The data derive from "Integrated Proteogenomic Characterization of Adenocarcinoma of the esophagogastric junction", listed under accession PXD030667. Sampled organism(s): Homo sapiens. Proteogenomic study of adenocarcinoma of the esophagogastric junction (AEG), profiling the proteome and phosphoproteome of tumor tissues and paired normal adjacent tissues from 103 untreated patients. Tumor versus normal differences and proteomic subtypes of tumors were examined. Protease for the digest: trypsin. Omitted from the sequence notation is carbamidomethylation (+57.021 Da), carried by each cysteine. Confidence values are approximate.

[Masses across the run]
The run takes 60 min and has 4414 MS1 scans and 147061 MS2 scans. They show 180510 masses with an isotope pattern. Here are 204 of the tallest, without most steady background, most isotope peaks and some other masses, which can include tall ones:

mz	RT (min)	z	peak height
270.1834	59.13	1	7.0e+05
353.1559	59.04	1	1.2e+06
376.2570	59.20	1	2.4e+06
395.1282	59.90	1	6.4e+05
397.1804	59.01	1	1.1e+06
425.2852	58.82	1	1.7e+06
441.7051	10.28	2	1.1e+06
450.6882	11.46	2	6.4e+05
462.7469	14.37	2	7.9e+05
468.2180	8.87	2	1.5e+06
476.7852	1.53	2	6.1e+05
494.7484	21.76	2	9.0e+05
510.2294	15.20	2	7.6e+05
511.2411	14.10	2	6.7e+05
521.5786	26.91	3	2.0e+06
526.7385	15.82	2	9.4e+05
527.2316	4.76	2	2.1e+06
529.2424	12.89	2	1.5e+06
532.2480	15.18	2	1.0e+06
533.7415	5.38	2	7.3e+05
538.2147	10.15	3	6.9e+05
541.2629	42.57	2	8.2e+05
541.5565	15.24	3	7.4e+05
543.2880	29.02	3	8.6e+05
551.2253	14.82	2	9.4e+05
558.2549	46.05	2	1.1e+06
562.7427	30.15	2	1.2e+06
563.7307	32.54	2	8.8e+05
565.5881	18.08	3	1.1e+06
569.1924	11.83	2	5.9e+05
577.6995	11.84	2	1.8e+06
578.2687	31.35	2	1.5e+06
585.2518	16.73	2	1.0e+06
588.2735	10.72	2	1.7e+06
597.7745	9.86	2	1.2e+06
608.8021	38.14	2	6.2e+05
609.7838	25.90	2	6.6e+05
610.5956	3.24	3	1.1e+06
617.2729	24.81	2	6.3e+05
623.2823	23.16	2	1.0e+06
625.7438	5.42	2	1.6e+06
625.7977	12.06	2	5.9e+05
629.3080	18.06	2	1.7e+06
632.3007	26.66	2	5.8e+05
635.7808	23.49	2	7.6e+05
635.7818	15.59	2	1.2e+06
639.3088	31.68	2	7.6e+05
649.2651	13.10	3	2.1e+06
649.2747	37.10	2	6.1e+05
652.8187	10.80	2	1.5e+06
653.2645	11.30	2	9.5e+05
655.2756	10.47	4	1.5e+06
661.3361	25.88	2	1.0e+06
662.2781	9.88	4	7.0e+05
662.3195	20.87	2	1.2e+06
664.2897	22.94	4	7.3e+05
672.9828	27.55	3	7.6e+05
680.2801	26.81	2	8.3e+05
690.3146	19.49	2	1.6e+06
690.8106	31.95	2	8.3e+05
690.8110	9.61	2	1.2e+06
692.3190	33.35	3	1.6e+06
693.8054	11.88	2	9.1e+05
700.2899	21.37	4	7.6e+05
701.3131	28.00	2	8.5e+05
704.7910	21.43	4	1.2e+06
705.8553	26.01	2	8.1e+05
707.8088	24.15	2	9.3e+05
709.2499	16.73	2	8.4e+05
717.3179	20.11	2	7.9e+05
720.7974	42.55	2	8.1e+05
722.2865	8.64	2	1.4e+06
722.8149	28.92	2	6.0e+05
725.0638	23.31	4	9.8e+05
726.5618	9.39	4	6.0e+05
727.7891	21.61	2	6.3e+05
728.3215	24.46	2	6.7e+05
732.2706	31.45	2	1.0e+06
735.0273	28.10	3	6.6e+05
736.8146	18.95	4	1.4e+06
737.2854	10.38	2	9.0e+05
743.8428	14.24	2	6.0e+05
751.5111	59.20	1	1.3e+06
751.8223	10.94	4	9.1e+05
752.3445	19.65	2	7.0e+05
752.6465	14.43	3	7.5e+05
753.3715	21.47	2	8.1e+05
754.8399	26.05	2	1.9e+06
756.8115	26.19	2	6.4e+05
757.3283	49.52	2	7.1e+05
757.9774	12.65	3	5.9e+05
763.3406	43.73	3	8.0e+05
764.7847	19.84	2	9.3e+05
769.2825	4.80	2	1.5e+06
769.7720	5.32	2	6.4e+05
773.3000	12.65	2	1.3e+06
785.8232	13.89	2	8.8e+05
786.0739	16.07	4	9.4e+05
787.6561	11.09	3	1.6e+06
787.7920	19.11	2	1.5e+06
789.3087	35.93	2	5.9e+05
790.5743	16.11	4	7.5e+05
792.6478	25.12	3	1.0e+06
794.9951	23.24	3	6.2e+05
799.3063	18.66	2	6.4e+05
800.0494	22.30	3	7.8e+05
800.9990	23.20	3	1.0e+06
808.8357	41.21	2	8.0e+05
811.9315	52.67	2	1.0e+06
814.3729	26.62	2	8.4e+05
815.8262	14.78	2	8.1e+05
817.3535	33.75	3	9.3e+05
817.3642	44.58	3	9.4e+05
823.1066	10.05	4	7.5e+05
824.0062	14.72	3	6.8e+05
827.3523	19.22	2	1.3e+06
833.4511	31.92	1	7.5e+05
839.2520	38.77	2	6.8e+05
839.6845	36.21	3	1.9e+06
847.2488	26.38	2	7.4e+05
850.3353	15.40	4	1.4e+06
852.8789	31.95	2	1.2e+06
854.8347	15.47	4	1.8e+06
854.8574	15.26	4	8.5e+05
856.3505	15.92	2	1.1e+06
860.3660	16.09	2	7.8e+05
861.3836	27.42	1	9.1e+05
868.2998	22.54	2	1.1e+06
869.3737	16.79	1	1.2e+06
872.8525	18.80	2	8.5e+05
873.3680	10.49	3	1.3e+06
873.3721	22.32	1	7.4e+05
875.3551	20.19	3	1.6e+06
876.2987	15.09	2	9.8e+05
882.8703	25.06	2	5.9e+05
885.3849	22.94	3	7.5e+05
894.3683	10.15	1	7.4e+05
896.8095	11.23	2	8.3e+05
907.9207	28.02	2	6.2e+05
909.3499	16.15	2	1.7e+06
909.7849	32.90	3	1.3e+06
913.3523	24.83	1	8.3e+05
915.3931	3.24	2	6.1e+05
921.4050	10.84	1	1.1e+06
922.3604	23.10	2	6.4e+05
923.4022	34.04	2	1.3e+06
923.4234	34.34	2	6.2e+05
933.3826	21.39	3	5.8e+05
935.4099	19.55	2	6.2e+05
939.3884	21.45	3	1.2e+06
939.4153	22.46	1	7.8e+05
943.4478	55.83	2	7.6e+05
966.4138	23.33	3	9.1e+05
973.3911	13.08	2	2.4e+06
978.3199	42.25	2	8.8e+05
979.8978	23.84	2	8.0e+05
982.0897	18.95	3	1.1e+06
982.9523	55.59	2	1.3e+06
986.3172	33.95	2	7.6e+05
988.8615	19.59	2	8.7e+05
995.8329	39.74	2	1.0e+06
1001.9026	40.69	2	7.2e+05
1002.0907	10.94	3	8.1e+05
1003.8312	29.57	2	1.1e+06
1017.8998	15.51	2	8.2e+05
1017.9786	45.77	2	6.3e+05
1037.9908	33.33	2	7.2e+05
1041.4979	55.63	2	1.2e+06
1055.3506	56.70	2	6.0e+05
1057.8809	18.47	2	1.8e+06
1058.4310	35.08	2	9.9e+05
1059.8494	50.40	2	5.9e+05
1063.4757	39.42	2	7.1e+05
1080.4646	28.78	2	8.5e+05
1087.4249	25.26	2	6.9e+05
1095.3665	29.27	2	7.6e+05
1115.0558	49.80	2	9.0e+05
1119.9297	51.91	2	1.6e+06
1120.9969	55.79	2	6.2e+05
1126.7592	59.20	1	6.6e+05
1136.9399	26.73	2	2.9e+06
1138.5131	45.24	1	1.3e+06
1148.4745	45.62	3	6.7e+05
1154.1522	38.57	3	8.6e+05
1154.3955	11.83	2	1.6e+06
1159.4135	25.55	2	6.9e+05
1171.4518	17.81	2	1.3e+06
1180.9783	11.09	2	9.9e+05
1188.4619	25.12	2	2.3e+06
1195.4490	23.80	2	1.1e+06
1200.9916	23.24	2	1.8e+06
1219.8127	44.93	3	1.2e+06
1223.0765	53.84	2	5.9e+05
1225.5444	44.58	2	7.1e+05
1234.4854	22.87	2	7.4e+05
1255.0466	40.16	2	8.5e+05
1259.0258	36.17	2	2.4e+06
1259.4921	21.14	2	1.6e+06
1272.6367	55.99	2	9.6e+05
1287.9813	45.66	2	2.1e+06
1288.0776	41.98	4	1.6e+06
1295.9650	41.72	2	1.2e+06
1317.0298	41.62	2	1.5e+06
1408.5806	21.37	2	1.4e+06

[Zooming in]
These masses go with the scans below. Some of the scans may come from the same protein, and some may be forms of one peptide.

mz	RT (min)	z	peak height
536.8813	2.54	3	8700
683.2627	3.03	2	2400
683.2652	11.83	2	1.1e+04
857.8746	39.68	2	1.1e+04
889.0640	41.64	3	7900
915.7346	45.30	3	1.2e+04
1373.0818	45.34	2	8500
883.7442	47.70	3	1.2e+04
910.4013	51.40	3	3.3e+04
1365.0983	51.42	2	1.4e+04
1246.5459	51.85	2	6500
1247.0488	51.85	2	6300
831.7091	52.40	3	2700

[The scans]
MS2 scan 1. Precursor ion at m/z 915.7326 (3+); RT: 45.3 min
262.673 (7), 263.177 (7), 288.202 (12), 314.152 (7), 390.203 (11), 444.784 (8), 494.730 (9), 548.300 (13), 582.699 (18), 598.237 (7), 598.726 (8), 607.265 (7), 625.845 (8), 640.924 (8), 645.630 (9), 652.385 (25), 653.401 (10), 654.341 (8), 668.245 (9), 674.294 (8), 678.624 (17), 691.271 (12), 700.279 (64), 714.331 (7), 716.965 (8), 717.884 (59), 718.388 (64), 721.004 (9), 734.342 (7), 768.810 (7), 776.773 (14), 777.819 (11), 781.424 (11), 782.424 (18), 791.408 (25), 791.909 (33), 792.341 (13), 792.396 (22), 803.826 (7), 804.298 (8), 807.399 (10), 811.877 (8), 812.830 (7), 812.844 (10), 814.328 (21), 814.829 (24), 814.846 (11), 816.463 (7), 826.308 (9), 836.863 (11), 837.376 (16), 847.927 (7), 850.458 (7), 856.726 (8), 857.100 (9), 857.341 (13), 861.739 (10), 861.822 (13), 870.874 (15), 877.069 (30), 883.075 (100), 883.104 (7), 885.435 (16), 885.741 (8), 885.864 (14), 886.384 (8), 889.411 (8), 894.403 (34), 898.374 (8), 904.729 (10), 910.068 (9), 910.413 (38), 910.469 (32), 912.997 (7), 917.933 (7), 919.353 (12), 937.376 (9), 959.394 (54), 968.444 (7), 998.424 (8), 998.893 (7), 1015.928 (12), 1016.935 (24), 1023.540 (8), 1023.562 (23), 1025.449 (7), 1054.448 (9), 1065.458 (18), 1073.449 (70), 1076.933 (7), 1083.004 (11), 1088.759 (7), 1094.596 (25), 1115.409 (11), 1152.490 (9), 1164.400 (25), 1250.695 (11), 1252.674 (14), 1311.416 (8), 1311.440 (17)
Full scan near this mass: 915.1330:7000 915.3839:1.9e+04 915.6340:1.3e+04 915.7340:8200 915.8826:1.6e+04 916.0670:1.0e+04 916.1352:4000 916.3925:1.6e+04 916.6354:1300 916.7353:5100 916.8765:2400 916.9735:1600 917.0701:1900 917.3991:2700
Annotation:
288.202 y2
262.673 y4²⁺
652.385 y6
781.424 y7
910.469 y8
1023.562 y9
1094.596 y10
1250.695 y12
625.845 y12²⁺
717.884 y14²⁺
791.408 y15²⁺
1083.004 y20²⁺
668.245 b5
1164.400 b9
582.699 b9²⁺
1311.440 b10
776.773 b13²⁺
826.308 b14²⁺
861.822 b15²⁺
937.376 b8-H3PO4
812.844 b15-H3PO4²⁺
998.424 b18-H3PO4²⁺
883.075 precursor-H3PO4³⁺
894.403 precursor-CH4SO³⁺
910.068 precursor-NH3³⁺
718.388 y14²⁺ iso1
791.909 y15²⁺ iso1
Rank 1: RQES(+79.97)SSS(+79.97)LEM(+15.99)PSGVALEEGAHVLR
Certainty: 0.25
Also possible: RQES(+79.97)SS(+79.97)SLEM(+15.99)PSGVALEEGAHVLR, 0.25; RQESS(+79.97)S(+79.97)SLEM(+15.99)PSGVALEEGAHVLR, 0.15; RQESS(+79.97)SS(+79.97)LEM(+15.99)PSGVALEEGAHVLR, 0.15
The peaks do not settle the modification site.

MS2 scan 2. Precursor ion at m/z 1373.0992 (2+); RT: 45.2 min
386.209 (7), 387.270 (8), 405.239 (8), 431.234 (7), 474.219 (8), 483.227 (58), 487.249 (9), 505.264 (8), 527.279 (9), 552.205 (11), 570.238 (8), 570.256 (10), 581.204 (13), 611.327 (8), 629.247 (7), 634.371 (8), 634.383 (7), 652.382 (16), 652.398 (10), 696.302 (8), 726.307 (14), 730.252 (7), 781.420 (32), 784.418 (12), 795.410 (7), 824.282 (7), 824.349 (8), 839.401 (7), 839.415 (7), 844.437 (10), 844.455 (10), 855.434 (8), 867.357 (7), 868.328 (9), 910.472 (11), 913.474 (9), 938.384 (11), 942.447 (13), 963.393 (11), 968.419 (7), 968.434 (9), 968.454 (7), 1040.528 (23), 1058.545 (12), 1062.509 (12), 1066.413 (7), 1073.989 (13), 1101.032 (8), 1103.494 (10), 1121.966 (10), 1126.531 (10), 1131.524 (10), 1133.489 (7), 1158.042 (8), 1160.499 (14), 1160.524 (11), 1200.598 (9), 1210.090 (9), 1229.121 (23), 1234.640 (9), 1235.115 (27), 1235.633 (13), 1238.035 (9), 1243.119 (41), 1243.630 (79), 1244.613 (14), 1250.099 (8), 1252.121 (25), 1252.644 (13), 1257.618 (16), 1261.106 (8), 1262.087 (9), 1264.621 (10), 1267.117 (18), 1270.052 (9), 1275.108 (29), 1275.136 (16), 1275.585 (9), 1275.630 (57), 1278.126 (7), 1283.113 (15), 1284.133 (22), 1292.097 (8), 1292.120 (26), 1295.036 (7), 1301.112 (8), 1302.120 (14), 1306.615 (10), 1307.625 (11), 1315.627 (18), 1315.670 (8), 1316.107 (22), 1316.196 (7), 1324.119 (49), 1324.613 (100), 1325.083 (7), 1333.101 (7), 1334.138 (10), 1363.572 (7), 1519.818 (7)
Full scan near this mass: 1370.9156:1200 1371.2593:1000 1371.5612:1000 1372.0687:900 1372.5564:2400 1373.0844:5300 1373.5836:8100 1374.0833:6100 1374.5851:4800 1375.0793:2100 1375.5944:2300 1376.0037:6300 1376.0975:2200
Annotation:
387.270 y3
652.382 y6
781.420 y7
910.472 y8
1295.036 y23²⁺
581.204 b4
1073.989 y20-H2O²⁺
483.227 b4-H3PO4
570.256 b5-H3PO4
824.282 b7-H3PO4
1066.413 b9-H3PO4
386.209 a3
1324.119 precursor-H3PO4²⁺
1324.613 precursor-H3PO4²⁺ iso1
Rank 1: RQES(+79.97)SSS(+79.97)LEM(+15.99)PSGVALEEGAHVLR
Certainty: 0.25
Also possible: RQES(+79.97)SSSLEM(+15.99)PS(+79.97)GVALEEGAHVLR, 0.20; RQES(+79.97)SS(+79.97)SLEM(+15.99)PSGVALEEGAHVLR, 0.20; RQES(+79.97)S(+79.97)SSLEM(+15.99)PSGVALEEGAHVLR, 0.05
The peaks do not settle the modification site.

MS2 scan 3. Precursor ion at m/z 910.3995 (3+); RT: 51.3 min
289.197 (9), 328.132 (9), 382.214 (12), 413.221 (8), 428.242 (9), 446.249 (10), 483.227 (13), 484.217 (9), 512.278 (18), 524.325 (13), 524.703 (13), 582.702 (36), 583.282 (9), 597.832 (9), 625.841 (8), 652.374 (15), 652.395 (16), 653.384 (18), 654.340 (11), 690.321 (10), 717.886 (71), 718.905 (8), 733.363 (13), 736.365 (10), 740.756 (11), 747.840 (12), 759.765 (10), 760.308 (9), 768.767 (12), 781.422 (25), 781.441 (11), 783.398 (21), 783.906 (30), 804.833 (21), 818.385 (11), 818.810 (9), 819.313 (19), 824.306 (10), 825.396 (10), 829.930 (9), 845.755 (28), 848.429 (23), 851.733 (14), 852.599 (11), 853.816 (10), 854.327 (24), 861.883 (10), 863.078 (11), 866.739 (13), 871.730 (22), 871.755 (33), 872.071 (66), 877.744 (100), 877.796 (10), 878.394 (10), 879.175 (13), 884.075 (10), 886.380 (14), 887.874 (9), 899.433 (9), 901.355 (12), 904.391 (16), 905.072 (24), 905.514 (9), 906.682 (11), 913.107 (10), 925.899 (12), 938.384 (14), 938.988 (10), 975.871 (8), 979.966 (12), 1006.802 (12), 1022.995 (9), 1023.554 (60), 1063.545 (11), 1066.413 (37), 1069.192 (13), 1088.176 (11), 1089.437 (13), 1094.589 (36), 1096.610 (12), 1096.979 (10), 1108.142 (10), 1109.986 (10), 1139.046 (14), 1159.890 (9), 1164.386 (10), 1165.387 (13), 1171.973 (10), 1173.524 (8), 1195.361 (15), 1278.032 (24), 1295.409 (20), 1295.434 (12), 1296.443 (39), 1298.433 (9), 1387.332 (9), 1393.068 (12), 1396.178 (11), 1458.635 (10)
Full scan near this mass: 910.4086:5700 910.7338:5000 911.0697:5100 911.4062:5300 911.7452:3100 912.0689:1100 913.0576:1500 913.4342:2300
Annotation:
524.325 y4
652.395 y6
781.441 y7
1023.554 y9
512.278 y9²⁺
1094.589 y10
625.841 y12²⁺
717.886 y14²⁺
783.398 y15²⁺
1164.386 b9
582.702 b9²⁺
1295.434 b10
768.767 b13²⁺
853.816 b15²⁺
1171.973 b21²⁺
1278.032 b23²⁺
382.214 y7-H2O²⁺
938.988 y18-H3PO4²⁺
483.227 b4-H3PO4
824.306 b7-H3PO4
1066.413 b9-H3PO4
759.765 b13-H2O²⁺
804.833 b15-H3PO4²⁺
901.355 b16-H2O²⁺
925.899 b17-H3PO4²⁺
877.744 precursor-H3PO4³⁺
904.391 precursor-H2O³⁺
783.906 y15²⁺ iso1
1165.387 b9 iso1
Rank 1: RQES(+79.97)SSS(+79.97)LEMPSGVALEEGAHVLR
Certainty: 0.30
Also possible: RQESSS(+79.97)S(+79.97)LEMPSGVALEEGAHVLR, 0.15; RQES(+79.97)SS(+79.97)SLEMPSGVALEEGAHVLR, 0.15; RQESS(+79.97)SS(+79.97)LEMPSGVALEEGAHVLR, 0.15
The peaks do not settle the modification site.

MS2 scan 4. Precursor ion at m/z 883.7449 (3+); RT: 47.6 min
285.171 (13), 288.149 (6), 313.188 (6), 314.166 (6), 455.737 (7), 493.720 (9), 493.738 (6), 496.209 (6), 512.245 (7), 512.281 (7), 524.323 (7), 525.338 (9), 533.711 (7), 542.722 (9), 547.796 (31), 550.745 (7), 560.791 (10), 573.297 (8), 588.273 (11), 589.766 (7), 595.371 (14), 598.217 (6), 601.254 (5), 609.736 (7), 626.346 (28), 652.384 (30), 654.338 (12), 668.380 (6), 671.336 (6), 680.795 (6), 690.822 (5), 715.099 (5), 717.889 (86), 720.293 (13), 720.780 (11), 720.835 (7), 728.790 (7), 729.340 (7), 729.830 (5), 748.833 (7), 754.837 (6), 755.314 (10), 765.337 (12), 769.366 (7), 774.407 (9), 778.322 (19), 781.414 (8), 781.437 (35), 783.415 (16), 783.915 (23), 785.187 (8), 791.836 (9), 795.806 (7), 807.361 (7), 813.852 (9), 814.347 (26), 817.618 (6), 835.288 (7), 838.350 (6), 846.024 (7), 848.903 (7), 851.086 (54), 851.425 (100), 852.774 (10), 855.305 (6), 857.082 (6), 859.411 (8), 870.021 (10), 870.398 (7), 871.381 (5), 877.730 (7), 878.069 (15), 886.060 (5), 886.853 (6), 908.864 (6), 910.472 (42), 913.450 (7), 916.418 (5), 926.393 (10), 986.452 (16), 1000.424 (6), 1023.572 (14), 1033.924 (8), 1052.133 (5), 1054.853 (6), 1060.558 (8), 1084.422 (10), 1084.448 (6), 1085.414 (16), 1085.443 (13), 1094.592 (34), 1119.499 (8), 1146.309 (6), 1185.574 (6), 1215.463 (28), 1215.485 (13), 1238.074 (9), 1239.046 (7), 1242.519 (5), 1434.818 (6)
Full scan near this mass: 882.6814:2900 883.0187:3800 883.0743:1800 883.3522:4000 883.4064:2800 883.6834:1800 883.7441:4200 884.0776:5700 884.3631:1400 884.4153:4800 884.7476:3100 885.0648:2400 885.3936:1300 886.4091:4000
Annotation:
524.323 y4
595.371 y5
652.384 y6
781.437 y7
910.472 y8
455.737 y8²⁺
1023.572 y9
512.281 y9²⁺
1094.592 y10
547.796 y10²⁺
717.889 y14²⁺
783.415 y15²⁺
285.171 b2
588.273 b5
1084.422 b9
542.722 b9²⁺
1215.463 b10
728.790 b13²⁺
778.322 b14²⁺
813.852 b15²⁺
870.398 b16²⁺
1238.074 b23²⁺
774.407 y15-H2O²⁺
986.452 b9-H3PO4
493.738 b9-H3PO4²⁺
533.711 b9-H2O²⁺
720.293 b13-NH3²⁺
729.340 b14-H3PO4²⁺
926.393 b17-NH3²⁺
851.086 precursor-H3PO4³⁺
877.730 precursor-H2O³⁺
878.069 precursor-NH3³⁺
783.915 y15²⁺ iso1
851.425 precursor-H3PO4³⁺ iso1
Rank 1: RQESSS(+79.97)SLEMPSGVALEEGAHVLR
Certainty: 0.50
Also possible: RQESSSS(+79.97)LEMPSGVALEEGAHVLR, 0.40; RQES(+79.97)SSSLEMPSGVALEEGAHVLR, 0.05; RQESS(+79.97)SSLEMPSGVALEEGAHVLR, 0.05
The peaks do not settle the modification site.

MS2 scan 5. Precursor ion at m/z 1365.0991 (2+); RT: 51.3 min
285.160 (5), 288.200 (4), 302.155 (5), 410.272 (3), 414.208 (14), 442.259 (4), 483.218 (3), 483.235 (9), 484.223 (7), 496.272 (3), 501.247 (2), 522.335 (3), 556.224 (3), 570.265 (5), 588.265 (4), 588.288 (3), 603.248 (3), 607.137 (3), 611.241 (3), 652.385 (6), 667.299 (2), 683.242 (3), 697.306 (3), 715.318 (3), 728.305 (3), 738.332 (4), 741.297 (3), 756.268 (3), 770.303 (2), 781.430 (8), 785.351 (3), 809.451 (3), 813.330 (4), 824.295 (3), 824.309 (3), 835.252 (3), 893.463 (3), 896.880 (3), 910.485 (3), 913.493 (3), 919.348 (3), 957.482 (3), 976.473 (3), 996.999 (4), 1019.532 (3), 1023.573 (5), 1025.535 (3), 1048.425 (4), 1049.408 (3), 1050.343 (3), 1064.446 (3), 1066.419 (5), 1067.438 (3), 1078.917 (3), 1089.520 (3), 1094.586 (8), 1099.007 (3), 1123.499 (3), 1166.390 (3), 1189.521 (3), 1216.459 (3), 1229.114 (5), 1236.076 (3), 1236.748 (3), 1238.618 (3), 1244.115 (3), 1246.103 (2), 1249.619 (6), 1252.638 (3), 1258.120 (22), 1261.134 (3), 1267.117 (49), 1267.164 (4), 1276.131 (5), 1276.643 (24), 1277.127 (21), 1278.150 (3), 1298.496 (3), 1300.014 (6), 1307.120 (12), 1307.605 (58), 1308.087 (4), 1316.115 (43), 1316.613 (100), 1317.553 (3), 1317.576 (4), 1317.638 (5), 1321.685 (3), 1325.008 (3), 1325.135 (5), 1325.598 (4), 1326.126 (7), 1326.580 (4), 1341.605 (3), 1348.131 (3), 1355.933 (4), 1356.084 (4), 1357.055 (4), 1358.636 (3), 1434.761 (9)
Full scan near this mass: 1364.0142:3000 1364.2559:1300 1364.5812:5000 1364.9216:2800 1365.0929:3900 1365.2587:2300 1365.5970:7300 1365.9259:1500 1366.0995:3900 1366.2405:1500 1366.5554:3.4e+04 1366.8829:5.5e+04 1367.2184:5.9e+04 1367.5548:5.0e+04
Annotation:
288.200 y2
652.385 y6
781.430 y7
910.485 y8
1023.573 y9
1094.586 y10
1434.761 y14
414.208 b3
501.247 b4
588.265 b5
893.463 y8-NH3
483.235 b4-H2O
484.223 b4-NH3
570.265 b5-H2O
824.295 b7-H3PO4
1066.419 b9-H3PO4
1316.115 precursor-H3PO4²⁺
1356.084 precursor-H2O²⁺
1316.613 precursor-H3PO4²⁺ iso1
Rank 1: RQESSS(+79.97)S(+79.97)LEMPSGVALEEGAHVLR
Certainty: 0.45
Also possible: RQESS(+79.97)SS(+79.97)LEMPSGVALEEGAHVLR, 0.20; RQESS(+79.97)S(+79.97)SLEMPSGVALEEGAHVLR, 0.15; RQES(+79.97)SSS(+79.97)LEMPSGVALEEGAHVLR, 0.10
The peaks do not settle the modification site.

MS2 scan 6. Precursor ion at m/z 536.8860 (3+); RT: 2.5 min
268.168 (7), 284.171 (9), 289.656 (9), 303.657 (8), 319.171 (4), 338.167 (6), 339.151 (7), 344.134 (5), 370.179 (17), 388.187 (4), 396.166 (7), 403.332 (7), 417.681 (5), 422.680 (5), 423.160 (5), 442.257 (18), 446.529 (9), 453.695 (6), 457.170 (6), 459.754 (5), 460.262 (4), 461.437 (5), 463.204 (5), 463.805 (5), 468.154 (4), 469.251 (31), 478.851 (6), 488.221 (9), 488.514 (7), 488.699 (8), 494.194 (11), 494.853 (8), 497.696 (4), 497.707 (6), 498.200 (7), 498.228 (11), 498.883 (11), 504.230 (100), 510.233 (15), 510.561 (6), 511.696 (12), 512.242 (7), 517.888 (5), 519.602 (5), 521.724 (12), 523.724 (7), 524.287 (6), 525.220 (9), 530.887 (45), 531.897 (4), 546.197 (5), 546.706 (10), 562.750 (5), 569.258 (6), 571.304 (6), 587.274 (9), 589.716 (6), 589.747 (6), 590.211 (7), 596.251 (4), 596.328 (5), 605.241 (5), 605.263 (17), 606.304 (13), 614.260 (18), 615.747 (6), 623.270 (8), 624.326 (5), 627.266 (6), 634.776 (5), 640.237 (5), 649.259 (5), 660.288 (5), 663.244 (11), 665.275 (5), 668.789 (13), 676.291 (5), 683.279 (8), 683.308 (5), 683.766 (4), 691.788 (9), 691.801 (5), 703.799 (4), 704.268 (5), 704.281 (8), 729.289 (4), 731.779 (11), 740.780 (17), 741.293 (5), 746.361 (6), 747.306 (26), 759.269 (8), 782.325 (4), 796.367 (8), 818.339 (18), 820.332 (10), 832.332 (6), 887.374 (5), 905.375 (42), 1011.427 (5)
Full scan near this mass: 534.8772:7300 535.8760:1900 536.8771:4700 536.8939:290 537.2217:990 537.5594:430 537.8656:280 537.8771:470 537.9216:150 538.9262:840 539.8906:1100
Annotation:
284.171 y2
587.274 y5
747.306 y6
818.339 y7
905.375 y8
521.724 y9²⁺
468.154 b4
704.281 b6
396.166 b7²⁺
511.696 b9²⁺
663.244 b12²⁺
731.779 b13²⁺
569.258 y5-H2O
729.289 y6-H2O
887.374 y8-H2O
562.750 y10-NH3²⁺
634.776 y12-NH3²⁺
370.179 b4-H3PO4
469.251 b5-H3PO4
606.304 b6-H3PO4
303.657 b6-H3PO4²⁺
344.134 b6-NH3²⁺
422.680 b8-H2O²⁺
423.160 b8-NH3²⁺
1011.427 b10-H3PO4
546.706 b10-NH3²⁺
589.716 b11-H2O²⁺
590.211 b11-NH3²⁺
614.260 b12-H3PO4²⁺
676.291 a6
504.230 precursor-H3PO4³⁺
530.887 precursor-H2O³⁺
Rank 1: S(+79.97)RGSVHSACSSEHK
Certainty: 0.65
Also possible: SRGS(+79.97)VHSACSSEHK, 0.35
The peaks do not settle the modification site.

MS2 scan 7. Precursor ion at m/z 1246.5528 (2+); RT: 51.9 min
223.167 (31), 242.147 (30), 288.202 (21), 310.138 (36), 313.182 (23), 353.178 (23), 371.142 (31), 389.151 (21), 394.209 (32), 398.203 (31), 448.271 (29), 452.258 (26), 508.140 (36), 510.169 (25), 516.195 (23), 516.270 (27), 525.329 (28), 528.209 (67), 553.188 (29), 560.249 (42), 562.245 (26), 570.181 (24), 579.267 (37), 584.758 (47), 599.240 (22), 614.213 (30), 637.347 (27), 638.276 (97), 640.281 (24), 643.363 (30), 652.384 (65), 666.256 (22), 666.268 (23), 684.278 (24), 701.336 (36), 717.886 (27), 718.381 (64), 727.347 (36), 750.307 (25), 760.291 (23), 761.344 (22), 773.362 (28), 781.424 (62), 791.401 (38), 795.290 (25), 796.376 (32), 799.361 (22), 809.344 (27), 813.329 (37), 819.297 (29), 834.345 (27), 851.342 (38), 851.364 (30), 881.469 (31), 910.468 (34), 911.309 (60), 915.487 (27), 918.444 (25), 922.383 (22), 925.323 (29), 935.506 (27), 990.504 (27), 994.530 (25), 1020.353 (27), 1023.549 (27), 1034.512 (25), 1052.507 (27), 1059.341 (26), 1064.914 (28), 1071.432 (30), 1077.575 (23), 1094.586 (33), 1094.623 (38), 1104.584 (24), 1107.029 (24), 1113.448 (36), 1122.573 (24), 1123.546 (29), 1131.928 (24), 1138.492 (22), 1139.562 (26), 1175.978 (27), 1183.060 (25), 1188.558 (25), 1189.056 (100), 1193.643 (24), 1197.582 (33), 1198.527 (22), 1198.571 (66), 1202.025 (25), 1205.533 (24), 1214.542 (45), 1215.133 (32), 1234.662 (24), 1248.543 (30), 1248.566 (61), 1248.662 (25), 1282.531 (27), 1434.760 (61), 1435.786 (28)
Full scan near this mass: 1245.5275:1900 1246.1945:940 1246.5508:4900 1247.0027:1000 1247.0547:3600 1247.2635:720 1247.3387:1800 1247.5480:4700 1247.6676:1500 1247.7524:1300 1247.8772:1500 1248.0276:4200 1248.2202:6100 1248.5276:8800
Annotation:
288.202 y2
652.384 y6
781.424 y7
910.468 y8
1023.549 y9
1094.586 y10
1193.643 y11
1434.760 y14
717.886 y14²⁺
791.401 y15²⁺
911.309 b8
1077.575 y10-NH3
990.504 y19-H2O²⁺
1034.512 y20-NH3²⁺
684.278 b7-H3PO4
813.329 b8-H3PO4
1214.542 precursor-CH4SO²⁺
Rank 1: (-17.03)-QES(+79.97)SSSLEM(+15.99)PSGVALEEGAHVLR
Certainty: 0.25
Also possible: (-17.03)-QESS(+79.97)SSLEM(+15.99)PSGVALEEGAHVLR, 0.25; (-17.03)-QESSS(+79.97)SLEM(+15.99)PSGVALEEGAHVLR, 0.25; (-17.03)-QESSSS(+79.97)LEM(+15.99)PSGVALEEGAHVLR, 0.15
The peaks do not settle the modification site.

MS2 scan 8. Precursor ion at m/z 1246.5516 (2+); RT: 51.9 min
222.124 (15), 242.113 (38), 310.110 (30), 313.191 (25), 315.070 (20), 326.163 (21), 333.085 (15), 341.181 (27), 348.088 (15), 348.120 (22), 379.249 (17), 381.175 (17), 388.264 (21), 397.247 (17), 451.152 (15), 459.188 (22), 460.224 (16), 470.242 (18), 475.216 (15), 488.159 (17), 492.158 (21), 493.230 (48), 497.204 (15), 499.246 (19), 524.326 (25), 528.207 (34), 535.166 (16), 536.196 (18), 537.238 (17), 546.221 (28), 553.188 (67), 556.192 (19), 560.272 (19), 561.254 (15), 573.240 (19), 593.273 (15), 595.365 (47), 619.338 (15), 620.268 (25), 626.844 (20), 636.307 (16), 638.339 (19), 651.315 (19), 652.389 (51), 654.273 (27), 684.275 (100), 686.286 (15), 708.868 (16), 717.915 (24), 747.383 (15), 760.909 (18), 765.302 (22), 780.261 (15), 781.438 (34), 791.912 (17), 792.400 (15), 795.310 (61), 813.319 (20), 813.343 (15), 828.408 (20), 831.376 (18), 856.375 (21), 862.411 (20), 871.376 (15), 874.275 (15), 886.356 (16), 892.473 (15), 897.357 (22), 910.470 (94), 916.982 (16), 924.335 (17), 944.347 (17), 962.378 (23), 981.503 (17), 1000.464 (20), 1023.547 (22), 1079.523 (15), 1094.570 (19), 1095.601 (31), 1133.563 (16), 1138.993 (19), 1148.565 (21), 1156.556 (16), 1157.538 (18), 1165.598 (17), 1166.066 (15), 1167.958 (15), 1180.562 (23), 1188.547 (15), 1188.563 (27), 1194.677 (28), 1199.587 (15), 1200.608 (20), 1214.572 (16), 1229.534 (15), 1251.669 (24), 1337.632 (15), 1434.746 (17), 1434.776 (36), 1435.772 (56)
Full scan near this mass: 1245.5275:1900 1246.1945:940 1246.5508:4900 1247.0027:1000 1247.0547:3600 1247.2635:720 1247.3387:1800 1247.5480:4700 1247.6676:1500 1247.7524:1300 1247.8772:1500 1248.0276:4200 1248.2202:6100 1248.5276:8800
Annotation:
524.326 y4
595.365 y5
652.389 y6
781.438 y7
910.470 y8
1023.547 y9
1434.776 y14
892.473 y8-H2O
684.275 b7-H3PO4
813.319 b8-H3PO4
1435.772 y14 iso1
Rank 1: (-17.03)-QESS(+79.97)SSLEM(+15.99)PSGVALEEGAHVLR
Certainty: 0.30
Also possible: (-17.03)-QES(+79.97)SSSLEM(+15.99)PSGVALEEGAHVLR, 0.30; (-17.03)-QESSS(+79.97)SLEM(+15.99)PSGVALEEGAHVLR, 0.20; (-17.03)-QESSSS(+79.97)LEM(+15.99)PSGVALEEGAHVLR, 0.10
The peaks do not settle the modification site.

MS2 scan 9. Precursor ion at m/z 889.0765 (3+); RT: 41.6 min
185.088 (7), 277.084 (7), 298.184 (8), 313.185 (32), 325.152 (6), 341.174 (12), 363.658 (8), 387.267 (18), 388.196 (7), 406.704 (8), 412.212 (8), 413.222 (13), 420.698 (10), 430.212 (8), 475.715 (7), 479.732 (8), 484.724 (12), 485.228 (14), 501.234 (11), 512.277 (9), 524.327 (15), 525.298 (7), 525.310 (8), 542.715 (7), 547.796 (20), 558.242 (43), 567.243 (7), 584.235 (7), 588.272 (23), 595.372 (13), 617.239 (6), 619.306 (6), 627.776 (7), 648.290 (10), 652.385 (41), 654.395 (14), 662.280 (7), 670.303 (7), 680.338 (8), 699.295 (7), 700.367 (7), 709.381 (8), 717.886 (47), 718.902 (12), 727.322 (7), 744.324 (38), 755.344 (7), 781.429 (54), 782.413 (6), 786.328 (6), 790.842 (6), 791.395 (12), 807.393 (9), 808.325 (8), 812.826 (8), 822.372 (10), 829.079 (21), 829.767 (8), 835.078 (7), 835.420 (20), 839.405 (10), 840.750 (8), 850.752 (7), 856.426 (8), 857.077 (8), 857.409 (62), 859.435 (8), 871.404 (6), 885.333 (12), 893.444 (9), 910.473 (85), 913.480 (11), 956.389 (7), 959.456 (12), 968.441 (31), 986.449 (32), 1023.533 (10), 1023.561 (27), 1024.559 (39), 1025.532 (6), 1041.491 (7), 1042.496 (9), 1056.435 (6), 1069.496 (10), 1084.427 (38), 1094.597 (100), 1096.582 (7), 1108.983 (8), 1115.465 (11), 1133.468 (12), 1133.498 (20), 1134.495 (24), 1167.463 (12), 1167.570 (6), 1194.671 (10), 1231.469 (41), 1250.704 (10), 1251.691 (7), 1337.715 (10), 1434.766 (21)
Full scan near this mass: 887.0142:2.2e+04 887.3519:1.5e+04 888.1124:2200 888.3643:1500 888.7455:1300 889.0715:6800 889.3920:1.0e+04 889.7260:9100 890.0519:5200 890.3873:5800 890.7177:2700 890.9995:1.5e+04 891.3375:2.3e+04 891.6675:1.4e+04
Annotation:
387.267 y3
524.327 y4
595.372 y5
298.184 y5²⁺
652.385 y6
781.429 y7
910.473 y8
1023.561 y9
512.277 y9²⁺
1094.597 y10
547.796 y10²⁺
1250.704 y12
1337.715 y13
1434.766 y14
717.886 y14²⁺
791.395 y15²⁺
501.234 b4
588.272 b5
1084.427 b9
542.715 b9²⁺
1231.469 b10
786.328 b14²⁺
893.444 y8-NH3
709.381 y14-NH3²⁺
782.413 y15-H2O²⁺
744.324 b7-H3PO4
857.409 b8-H3PO4
986.449 b9-H3PO4
1133.498 b10-H3PO4
1167.463 b10-CH4SO
567.243 b10-H3PO4²⁺
812.826 b15-H2O²⁺
1056.435 a9
856.426 precursor-H3PO4³⁺
277.084 internal EM(+15.99)
525.298 internal PSGVAL
1134.495 b10-H3PO4 iso1
Rank 1: RQESSSS(+79.97)LEM(+15.99)PSGVALEEGAHVLR
Certainty: 0.50
Also possible: RQESSS(+79.97)SLEM(+15.99)PSGVALEEGAHVLR, 0.45
The peaks do not settle the modification site.

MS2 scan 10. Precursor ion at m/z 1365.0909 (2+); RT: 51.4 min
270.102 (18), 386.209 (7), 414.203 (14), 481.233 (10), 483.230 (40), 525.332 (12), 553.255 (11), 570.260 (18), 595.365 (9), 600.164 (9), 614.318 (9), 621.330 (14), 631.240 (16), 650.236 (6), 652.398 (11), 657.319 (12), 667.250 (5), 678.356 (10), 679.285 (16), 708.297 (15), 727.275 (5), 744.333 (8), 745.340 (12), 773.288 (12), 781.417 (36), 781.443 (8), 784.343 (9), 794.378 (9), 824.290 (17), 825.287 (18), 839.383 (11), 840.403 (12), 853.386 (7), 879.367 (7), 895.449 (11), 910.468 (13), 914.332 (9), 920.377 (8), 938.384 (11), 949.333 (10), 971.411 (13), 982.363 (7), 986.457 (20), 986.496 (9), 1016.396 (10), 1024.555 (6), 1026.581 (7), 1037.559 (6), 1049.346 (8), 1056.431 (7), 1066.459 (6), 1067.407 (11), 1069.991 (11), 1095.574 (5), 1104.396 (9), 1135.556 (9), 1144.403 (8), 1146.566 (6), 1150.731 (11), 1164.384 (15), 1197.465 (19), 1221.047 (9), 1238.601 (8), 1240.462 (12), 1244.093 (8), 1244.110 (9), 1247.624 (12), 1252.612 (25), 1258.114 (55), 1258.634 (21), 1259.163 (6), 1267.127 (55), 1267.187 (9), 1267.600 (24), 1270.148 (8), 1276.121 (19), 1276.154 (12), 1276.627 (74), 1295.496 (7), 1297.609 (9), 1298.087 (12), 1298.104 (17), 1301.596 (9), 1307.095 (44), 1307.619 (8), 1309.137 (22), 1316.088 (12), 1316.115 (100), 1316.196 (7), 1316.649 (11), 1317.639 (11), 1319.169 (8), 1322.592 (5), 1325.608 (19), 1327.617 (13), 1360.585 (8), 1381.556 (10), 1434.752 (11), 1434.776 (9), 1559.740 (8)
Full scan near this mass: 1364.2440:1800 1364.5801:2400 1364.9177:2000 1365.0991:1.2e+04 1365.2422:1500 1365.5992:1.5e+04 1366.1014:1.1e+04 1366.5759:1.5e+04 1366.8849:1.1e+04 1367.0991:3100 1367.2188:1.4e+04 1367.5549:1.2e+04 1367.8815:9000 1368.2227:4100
Annotation:
595.365 y5
652.398 y6
781.443 y7
910.468 y8
1434.776 y14
414.203 b3
1164.384 b9
895.449 y17-H2O²⁺
483.230 b4-H3PO4
570.260 b5-H3PO4
650.236 b5-H2O
824.290 b7-H3PO4
1197.465 b10-H3PO4
1381.556 b12-H3PO4
386.209 a3
1316.115 precursor-H3PO4²⁺
825.287 b7-H3PO4 iso1
Rank 1: RQES(+79.97)SSS(+79.97)LEMPSGVALEEGAHVLR
Certainty: 0.30
Also possible: RQES(+79.97)SS(+79.97)SLEMPSGVALEEGAHVLR, 0.20; RQESS(+79.97)SS(+79.97)LEMPSGVALEEGAHVLR, 0.15; RQESS(+79.97)S(+79.97)SLEMPSGVALEEGAHVLR, 0.05
The peaks do not settle the modification site.

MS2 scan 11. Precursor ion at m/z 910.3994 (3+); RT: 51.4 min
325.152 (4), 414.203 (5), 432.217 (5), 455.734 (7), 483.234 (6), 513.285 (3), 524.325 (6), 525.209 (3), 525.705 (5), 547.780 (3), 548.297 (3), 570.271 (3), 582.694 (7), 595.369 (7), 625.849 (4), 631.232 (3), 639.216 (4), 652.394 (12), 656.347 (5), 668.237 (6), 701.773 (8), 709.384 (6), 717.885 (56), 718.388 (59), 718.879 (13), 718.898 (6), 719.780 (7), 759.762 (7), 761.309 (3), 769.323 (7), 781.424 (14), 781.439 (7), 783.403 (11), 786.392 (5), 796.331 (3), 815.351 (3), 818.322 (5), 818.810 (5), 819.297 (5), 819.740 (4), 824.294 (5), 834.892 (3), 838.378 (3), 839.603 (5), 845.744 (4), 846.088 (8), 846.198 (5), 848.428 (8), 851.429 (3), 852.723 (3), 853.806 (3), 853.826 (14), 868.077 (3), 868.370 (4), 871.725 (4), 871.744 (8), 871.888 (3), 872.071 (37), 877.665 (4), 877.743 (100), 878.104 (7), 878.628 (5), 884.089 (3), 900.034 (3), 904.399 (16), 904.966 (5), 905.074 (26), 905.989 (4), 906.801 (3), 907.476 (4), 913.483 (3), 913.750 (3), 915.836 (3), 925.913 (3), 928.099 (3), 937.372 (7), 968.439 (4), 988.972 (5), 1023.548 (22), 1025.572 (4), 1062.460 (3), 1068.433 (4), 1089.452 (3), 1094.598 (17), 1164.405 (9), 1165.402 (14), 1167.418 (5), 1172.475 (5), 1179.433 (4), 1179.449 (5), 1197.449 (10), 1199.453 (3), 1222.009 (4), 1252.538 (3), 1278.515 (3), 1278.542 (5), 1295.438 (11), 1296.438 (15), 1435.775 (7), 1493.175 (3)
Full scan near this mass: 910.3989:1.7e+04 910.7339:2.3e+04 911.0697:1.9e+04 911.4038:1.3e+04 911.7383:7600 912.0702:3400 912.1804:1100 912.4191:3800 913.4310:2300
Annotation:
524.325 y4
595.369 y5
652.394 y6
781.424 y7
455.734 y8²⁺
1023.548 y9
1094.598 y10
625.849 y12²⁺
717.885 y14²⁺
783.403 y15²⁺
414.203 b3
668.237 b5
1164.405 b9
582.694 b9²⁺
1295.438 b10
818.322 b14²⁺
853.826 b15²⁺
709.384 y14-NH3²⁺
1278.542 y23-NH3²⁺
483.234 b4-H3PO4
570.271 b5-H3PO4
824.294 b7-H3PO4
937.372 b8-H3PO4
1197.449 b10-H3PO4
639.216 b10-H2O²⁺
719.780 b13-H3PO4²⁺
759.762 b13-H2O²⁺
769.323 b14-H3PO4²⁺
925.913 b17-H3PO4²⁺
877.743 precursor-H3PO4³⁺
904.399 precursor-H2O³⁺
718.388 y14²⁺ iso1
1296.438 b10 iso1
Rank 1: RQES(+79.97)SSS(+79.97)LEMPSGVALEEGAHVLR
Certainty: 0.30
Also possible: RQES(+79.97)SS(+79.97)SLEMPSGVALEEGAHVLR, 0.25; RQESS(+79.97)SS(+79.97)LEMPSGVALEEGAHVLR, 0.20; RQESS(+79.97)S(+79.97)SLEMPSGVALEEGAHVLR, 0.15
The peaks do not settle the modification site.

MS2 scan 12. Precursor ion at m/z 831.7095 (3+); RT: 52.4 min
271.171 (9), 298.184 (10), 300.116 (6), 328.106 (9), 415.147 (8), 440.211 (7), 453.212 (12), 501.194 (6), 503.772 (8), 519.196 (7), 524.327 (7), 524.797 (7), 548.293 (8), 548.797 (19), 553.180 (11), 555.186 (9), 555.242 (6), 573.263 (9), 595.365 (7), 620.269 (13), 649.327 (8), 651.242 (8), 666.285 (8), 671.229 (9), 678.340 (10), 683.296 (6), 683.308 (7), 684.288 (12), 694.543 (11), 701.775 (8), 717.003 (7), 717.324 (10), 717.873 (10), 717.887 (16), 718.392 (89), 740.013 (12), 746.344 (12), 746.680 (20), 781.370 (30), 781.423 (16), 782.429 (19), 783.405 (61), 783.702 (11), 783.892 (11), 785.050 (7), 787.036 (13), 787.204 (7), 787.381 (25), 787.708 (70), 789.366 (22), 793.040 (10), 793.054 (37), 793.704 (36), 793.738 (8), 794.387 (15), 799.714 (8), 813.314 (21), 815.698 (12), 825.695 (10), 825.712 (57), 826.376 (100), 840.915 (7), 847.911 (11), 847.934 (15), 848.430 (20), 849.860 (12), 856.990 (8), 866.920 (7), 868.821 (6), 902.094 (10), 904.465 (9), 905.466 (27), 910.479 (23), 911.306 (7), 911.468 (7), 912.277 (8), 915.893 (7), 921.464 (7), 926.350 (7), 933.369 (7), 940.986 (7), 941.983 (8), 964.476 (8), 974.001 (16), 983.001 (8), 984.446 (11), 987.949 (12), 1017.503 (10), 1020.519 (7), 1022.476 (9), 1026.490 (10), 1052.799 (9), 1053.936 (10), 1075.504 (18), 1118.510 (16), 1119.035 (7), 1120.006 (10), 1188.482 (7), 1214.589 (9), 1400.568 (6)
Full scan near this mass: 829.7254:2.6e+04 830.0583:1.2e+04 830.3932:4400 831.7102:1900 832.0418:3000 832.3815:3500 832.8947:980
Annotation:
524.327 y4
595.365 y5
298.184 y5²⁺
781.423 y7
910.479 y8
717.887 y14²⁺
783.405 y15²⁺
847.934 y16²⁺
904.465 y17²⁺
987.949 y18²⁺
717.003 y20³⁺
1118.510 y21²⁺
519.196 b5
1053.936 b20²⁺
271.171 y2-NH3
503.772 y9-NH3²⁺
1022.476 y19-H2O²⁺
328.106 b3-NH3
415.147 b4-NH3
501.194 b5-H2O
911.306 b8-NH3
825.712 precursor-H2O³⁺
848.430 y16²⁺ iso1
Rank 1: QESSSS(+79.97)LEMPSGVALEEGAHVLR
Certainty: 0.50
Also possible: QESSS(+79.97)SLEMPSGVALEEGAHVLR, 0.35; QESS(+79.97)SSLEMPSGVALEEGAHVLR, 0.10
The peaks do not settle the modification site.

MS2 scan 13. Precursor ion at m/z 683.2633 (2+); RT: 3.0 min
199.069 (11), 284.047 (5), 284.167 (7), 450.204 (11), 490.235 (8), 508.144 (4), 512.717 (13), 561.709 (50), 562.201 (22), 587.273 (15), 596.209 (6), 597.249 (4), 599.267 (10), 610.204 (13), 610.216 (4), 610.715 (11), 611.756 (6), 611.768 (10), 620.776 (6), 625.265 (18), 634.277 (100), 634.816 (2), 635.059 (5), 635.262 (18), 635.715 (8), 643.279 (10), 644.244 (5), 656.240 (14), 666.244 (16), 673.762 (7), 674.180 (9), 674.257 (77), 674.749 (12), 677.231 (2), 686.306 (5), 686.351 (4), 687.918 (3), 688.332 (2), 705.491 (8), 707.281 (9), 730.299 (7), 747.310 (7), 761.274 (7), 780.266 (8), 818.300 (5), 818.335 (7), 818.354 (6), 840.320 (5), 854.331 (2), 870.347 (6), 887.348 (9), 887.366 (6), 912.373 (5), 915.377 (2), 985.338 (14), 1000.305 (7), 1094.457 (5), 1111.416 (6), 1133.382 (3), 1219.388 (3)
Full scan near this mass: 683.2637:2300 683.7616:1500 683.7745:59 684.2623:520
Annotation:
284.167 y2
587.273 y5
747.310 y6
818.354 y7
985.338 y8
561.709 y9²⁺
610.216 b11²⁺
887.366 y8-H3PO4
512.717 y9-H3PO4²⁺
450.204 b5-H3PO4
634.277 precursor-H3PO4²⁺
674.257 precursor-H2O²⁺
674.749 precursor-NH3²⁺
Rank 1: GSVHS(+79.97)ACSSEHK
Certainty: 0.99

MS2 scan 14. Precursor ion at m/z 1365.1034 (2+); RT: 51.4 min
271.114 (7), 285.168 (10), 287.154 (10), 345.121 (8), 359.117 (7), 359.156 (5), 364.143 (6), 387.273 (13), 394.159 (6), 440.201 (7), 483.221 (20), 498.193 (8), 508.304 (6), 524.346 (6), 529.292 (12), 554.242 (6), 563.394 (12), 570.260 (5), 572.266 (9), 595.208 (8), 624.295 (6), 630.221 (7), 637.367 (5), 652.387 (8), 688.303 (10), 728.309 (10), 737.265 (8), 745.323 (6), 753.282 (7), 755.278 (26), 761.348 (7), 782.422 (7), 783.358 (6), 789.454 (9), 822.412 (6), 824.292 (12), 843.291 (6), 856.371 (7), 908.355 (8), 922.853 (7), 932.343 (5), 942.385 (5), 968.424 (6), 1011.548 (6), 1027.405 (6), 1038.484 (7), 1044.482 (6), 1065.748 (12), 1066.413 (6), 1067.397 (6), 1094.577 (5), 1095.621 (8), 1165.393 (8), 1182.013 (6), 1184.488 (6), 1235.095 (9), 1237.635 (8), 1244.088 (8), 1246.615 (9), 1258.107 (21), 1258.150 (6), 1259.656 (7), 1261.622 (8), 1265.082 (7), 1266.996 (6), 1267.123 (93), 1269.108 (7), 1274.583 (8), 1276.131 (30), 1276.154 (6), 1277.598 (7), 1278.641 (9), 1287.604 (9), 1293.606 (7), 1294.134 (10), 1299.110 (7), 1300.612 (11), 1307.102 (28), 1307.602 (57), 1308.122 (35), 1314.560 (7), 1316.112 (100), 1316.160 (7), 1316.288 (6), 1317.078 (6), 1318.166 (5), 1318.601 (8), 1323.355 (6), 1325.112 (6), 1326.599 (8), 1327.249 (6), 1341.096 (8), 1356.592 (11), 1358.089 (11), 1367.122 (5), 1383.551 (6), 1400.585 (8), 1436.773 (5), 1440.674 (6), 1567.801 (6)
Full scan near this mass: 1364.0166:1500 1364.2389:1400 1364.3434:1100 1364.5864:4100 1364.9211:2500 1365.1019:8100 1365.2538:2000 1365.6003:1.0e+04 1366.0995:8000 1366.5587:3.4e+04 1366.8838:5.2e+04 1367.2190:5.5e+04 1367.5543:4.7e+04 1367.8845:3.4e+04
Annotation:
387.273 y3
652.387 y6
1094.577 y10
285.168 b2
755.278 b6
570.260 b5-H3PO4
737.265 b6-H2O
824.292 b7-H3PO4
1066.413 b9-H3PO4
1316.112 precursor-H3PO4²⁺
1356.592 precursor-NH3²⁺
Rank 1: RQES(+79.97)SSS(+79.97)LEMPSGVALEEGAHVLR
Certainty: 0.25
Also possible: RQESSS(+79.97)S(+79.97)LEMPSGVALEEGAHVLR, 0.20; RQESS(+79.97)SS(+79.97)LEMPSGVALEEGAHVLR, 0.15; RQESS(+79.97)S(+79.97)SLEMPSGVALEEGAHVLR, 0.10
The peaks do not settle the modification site.

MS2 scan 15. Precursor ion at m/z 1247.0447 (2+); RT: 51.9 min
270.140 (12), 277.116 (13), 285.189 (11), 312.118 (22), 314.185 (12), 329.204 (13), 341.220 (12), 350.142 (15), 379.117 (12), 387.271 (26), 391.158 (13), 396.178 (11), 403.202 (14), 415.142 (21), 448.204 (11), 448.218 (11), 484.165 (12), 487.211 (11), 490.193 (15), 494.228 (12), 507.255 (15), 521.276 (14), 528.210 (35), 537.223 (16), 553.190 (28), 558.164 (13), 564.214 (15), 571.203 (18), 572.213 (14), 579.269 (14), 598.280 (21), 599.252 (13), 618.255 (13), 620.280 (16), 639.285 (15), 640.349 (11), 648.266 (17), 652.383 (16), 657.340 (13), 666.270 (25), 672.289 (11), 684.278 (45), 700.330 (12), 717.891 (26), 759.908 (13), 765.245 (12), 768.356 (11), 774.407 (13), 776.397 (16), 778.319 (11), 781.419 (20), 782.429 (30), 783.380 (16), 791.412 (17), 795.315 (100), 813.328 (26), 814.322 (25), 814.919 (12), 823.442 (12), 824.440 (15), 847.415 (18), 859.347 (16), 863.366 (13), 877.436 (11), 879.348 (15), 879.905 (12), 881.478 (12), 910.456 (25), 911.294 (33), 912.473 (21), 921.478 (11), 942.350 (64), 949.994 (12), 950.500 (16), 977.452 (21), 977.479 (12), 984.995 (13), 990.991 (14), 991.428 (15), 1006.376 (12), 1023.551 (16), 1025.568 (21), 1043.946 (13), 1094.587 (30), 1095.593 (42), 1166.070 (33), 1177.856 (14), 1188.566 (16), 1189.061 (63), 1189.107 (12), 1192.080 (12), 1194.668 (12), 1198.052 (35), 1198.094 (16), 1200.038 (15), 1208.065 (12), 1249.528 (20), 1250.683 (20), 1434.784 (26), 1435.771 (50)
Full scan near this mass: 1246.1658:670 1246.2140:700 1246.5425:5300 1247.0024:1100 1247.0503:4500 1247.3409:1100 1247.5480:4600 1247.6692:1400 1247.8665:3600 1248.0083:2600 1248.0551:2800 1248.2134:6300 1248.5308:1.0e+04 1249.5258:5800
Annotation:
387.271 y3
652.383 y6
781.419 y7
1023.551 y9
1094.587 y10
1250.683 y12
1434.784 y14
717.891 y14²⁺
774.407 y15-H2O²⁺
415.142 b4-NH3
911.294 b8-NH3
1198.094 precursor-H3PO4²⁺
Rank 1: QESSS(+79.97)SLEMPSGVALEEGAHVLR
Certainty: 0.40
Also possible: QESSSS(+79.97)LEMPSGVALEEGAHVLR, 0.25; QESS(+79.97)SSLEMPSGVALEEGAHVLR, 0.15; QES(+79.97)SSSLEMPSGVALEEGAHVLR, 0.10
The peaks do not settle the modification site.

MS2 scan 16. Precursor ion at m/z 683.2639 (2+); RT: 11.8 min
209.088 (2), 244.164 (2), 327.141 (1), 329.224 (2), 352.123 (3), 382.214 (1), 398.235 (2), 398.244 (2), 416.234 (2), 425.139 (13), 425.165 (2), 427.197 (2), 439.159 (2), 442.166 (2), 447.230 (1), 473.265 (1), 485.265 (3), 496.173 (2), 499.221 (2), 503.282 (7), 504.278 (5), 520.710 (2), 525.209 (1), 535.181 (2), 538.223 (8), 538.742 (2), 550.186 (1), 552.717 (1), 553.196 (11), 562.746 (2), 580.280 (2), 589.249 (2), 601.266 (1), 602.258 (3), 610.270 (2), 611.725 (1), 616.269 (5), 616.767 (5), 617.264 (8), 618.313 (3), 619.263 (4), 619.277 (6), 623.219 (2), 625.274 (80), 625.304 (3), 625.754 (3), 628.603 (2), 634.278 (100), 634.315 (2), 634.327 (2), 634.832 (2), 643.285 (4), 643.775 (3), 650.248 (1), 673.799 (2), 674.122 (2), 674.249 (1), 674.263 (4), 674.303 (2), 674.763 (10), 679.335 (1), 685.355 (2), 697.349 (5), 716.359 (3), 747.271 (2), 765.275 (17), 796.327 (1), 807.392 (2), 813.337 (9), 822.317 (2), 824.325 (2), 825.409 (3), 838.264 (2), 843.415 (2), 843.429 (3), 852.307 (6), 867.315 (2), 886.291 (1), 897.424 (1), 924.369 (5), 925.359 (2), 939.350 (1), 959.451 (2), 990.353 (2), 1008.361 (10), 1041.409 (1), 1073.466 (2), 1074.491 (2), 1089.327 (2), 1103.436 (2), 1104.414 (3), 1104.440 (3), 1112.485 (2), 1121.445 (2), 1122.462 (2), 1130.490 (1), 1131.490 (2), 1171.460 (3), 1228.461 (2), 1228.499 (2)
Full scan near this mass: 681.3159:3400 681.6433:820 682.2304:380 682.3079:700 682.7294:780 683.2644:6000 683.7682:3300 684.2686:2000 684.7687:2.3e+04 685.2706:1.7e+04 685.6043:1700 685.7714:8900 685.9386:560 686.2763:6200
Annotation:
427.197 y3
601.266 y5
813.337 y7
1171.460 y10
1228.461 y11
425.139 b4
553.196 b5
650.248 b6
765.275 b7
852.307 b8
939.350 b9
503.282 y5-H3PO4
618.313 y6-H3PO4
843.415 y8-H3PO4
924.369 y8-NH3
1073.466 y10-H3PO4
1130.490 y11-H3PO4
535.181 b5-H2O
747.271 b7-H2O
1008.361 b10-H3PO4
1089.327 b10-NH3
1121.445 b11-H3PO4
634.278 precursor-H3PO4²⁺
674.263 precursor-H2O²⁺
674.763 precursor-NH3²⁺
Rank 1: HGDDQPDSSS(+79.97)LK
Certainty: 0.75
Also possible: HGDDQPDSS(+79.97)SLK, 0.20
The peaks do not settle the modification site.

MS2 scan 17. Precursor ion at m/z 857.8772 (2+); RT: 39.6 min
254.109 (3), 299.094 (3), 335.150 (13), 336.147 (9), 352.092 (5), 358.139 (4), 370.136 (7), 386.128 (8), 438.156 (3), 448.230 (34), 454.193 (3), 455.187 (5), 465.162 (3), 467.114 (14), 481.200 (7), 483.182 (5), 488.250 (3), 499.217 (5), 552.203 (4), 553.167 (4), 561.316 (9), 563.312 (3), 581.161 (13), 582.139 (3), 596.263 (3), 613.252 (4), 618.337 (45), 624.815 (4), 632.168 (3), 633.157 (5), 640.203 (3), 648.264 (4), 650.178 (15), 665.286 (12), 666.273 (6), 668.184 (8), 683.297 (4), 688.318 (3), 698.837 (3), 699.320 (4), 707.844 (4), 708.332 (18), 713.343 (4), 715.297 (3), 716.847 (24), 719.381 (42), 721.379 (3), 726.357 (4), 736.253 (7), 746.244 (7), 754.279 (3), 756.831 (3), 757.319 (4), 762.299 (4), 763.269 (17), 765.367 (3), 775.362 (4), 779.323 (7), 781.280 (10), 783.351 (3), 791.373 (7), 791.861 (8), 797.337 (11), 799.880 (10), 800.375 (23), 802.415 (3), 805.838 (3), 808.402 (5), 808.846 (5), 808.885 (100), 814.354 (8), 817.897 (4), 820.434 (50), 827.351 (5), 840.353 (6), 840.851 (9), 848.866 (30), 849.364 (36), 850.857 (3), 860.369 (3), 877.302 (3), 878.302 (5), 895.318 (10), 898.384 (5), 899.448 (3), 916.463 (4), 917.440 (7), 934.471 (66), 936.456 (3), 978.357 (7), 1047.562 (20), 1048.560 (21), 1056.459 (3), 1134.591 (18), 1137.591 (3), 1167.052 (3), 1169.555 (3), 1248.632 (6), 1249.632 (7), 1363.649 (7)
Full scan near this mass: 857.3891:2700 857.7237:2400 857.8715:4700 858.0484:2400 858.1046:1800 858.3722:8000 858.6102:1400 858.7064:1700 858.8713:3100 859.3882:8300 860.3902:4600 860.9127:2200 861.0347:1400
Annotation:
335.150 y2
448.230 y3
561.316 y4
618.337 y5
719.381 y6
820.434 y7
934.471 y8
1047.562 y9
1134.591 y10
1248.632 y11
624.815 y11²⁺
1363.649 y12
814.354 y14²⁺
352.092 b3
467.114 b4
581.161 b5
668.184 b6
781.280 b7
895.318 b8
802.415 y7-H2O
916.463 y8-H2O
917.440 y8-NH3
716.847 y13-H3PO4²⁺
756.831 y13-H2O²⁺
757.319 y13-NH3²⁺
765.367 y14-H3PO4²⁺
805.838 y14-NH3²⁺
254.109 b3-H3PO4
483.182 b5-H3PO4
650.178 b6-H2O
683.297 b7-H3PO4
763.269 b7-H2O
797.337 b8-H3PO4
877.302 b8-H2O
878.302 b8-NH3
898.384 b9-H3PO4
978.357 b9-H2O
1056.459 b11-H3PO4
1169.555 b12-H3PO4
553.167 a5
808.885 precursor-H3PO4²⁺
848.866 precursor-H2O²⁺
849.364 precursor-NH3²⁺
1048.560 y9 iso1
1249.632 y11 iso1
Rank 1: SPS(+79.97)DNSLNTTGIICR
Certainty: 0.98

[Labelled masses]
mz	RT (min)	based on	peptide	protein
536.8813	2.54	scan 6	S(+79.97)RGSVHSACSSEHK (site uncertain)	TRAPPC10
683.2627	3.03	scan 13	GSVHS(+79.97)ACSSEHK	TRAPPC10
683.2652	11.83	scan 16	HGDDQPDSSS(+79.97)LK (site uncertain)	TRAPPC10
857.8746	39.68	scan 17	SPS(+79.97)DNSLNTTGIICR	TRAPPC10
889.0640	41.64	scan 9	RQESSSS(+79.97)LEM(+15.99)PSGVALEEGAHVLR (site uncertain)	TRAPPC10
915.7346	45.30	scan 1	RQES(+79.97)SSS(+79.97)LEM(+15.99)PSGVALEEGAHVLR (only a guess)	TRAPPC10, if the peptide is right
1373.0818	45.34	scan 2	RQES(+79.97)SSS(+79.97)LEM(+15.99)PSGVALEEGAHVLR (only a guess)	TRAPPC10, if the peptide is right
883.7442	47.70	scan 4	RQESSS(+79.97)SLEMPSGVALEEGAHVLR (site uncertain)	TRAPPC10
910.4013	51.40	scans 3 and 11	RQES(+79.97)SSS(+79.97)LEMPSGVALEEGAHVLR (site uncertain)	TRAPPC10
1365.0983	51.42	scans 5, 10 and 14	RQESSS(+79.97)S(+79.97)LEMPSGVALEEGAHVLR (site uncertain)	TRAPPC10
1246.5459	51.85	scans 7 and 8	(-17.03)-QESS(+79.97)SSLEM(+15.99)PSGVALEEGAHVLR (site uncertain)	TRAPPC10
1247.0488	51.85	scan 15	QESSS(+79.97)SLEMPSGVALEEGAHVLR (site uncertain)	TRAPPC10
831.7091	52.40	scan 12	QESSSS(+79.97)LEMPSGVALEEGAHVLR (site uncertain)	TRAPPC10

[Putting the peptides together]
- Scans 4, 5, 6, 7, 8, 9, 11, 12, 13, 15, 16 and 17: 6 peptides of Trafficking protein particle complex subunit 10 (TRAPPC10, P48553). These scans cover residues 683-697, 705-728 and 1194-1219 of its 1259 residues. Scans 1, 2, 3, 10 and 14 may belong here too.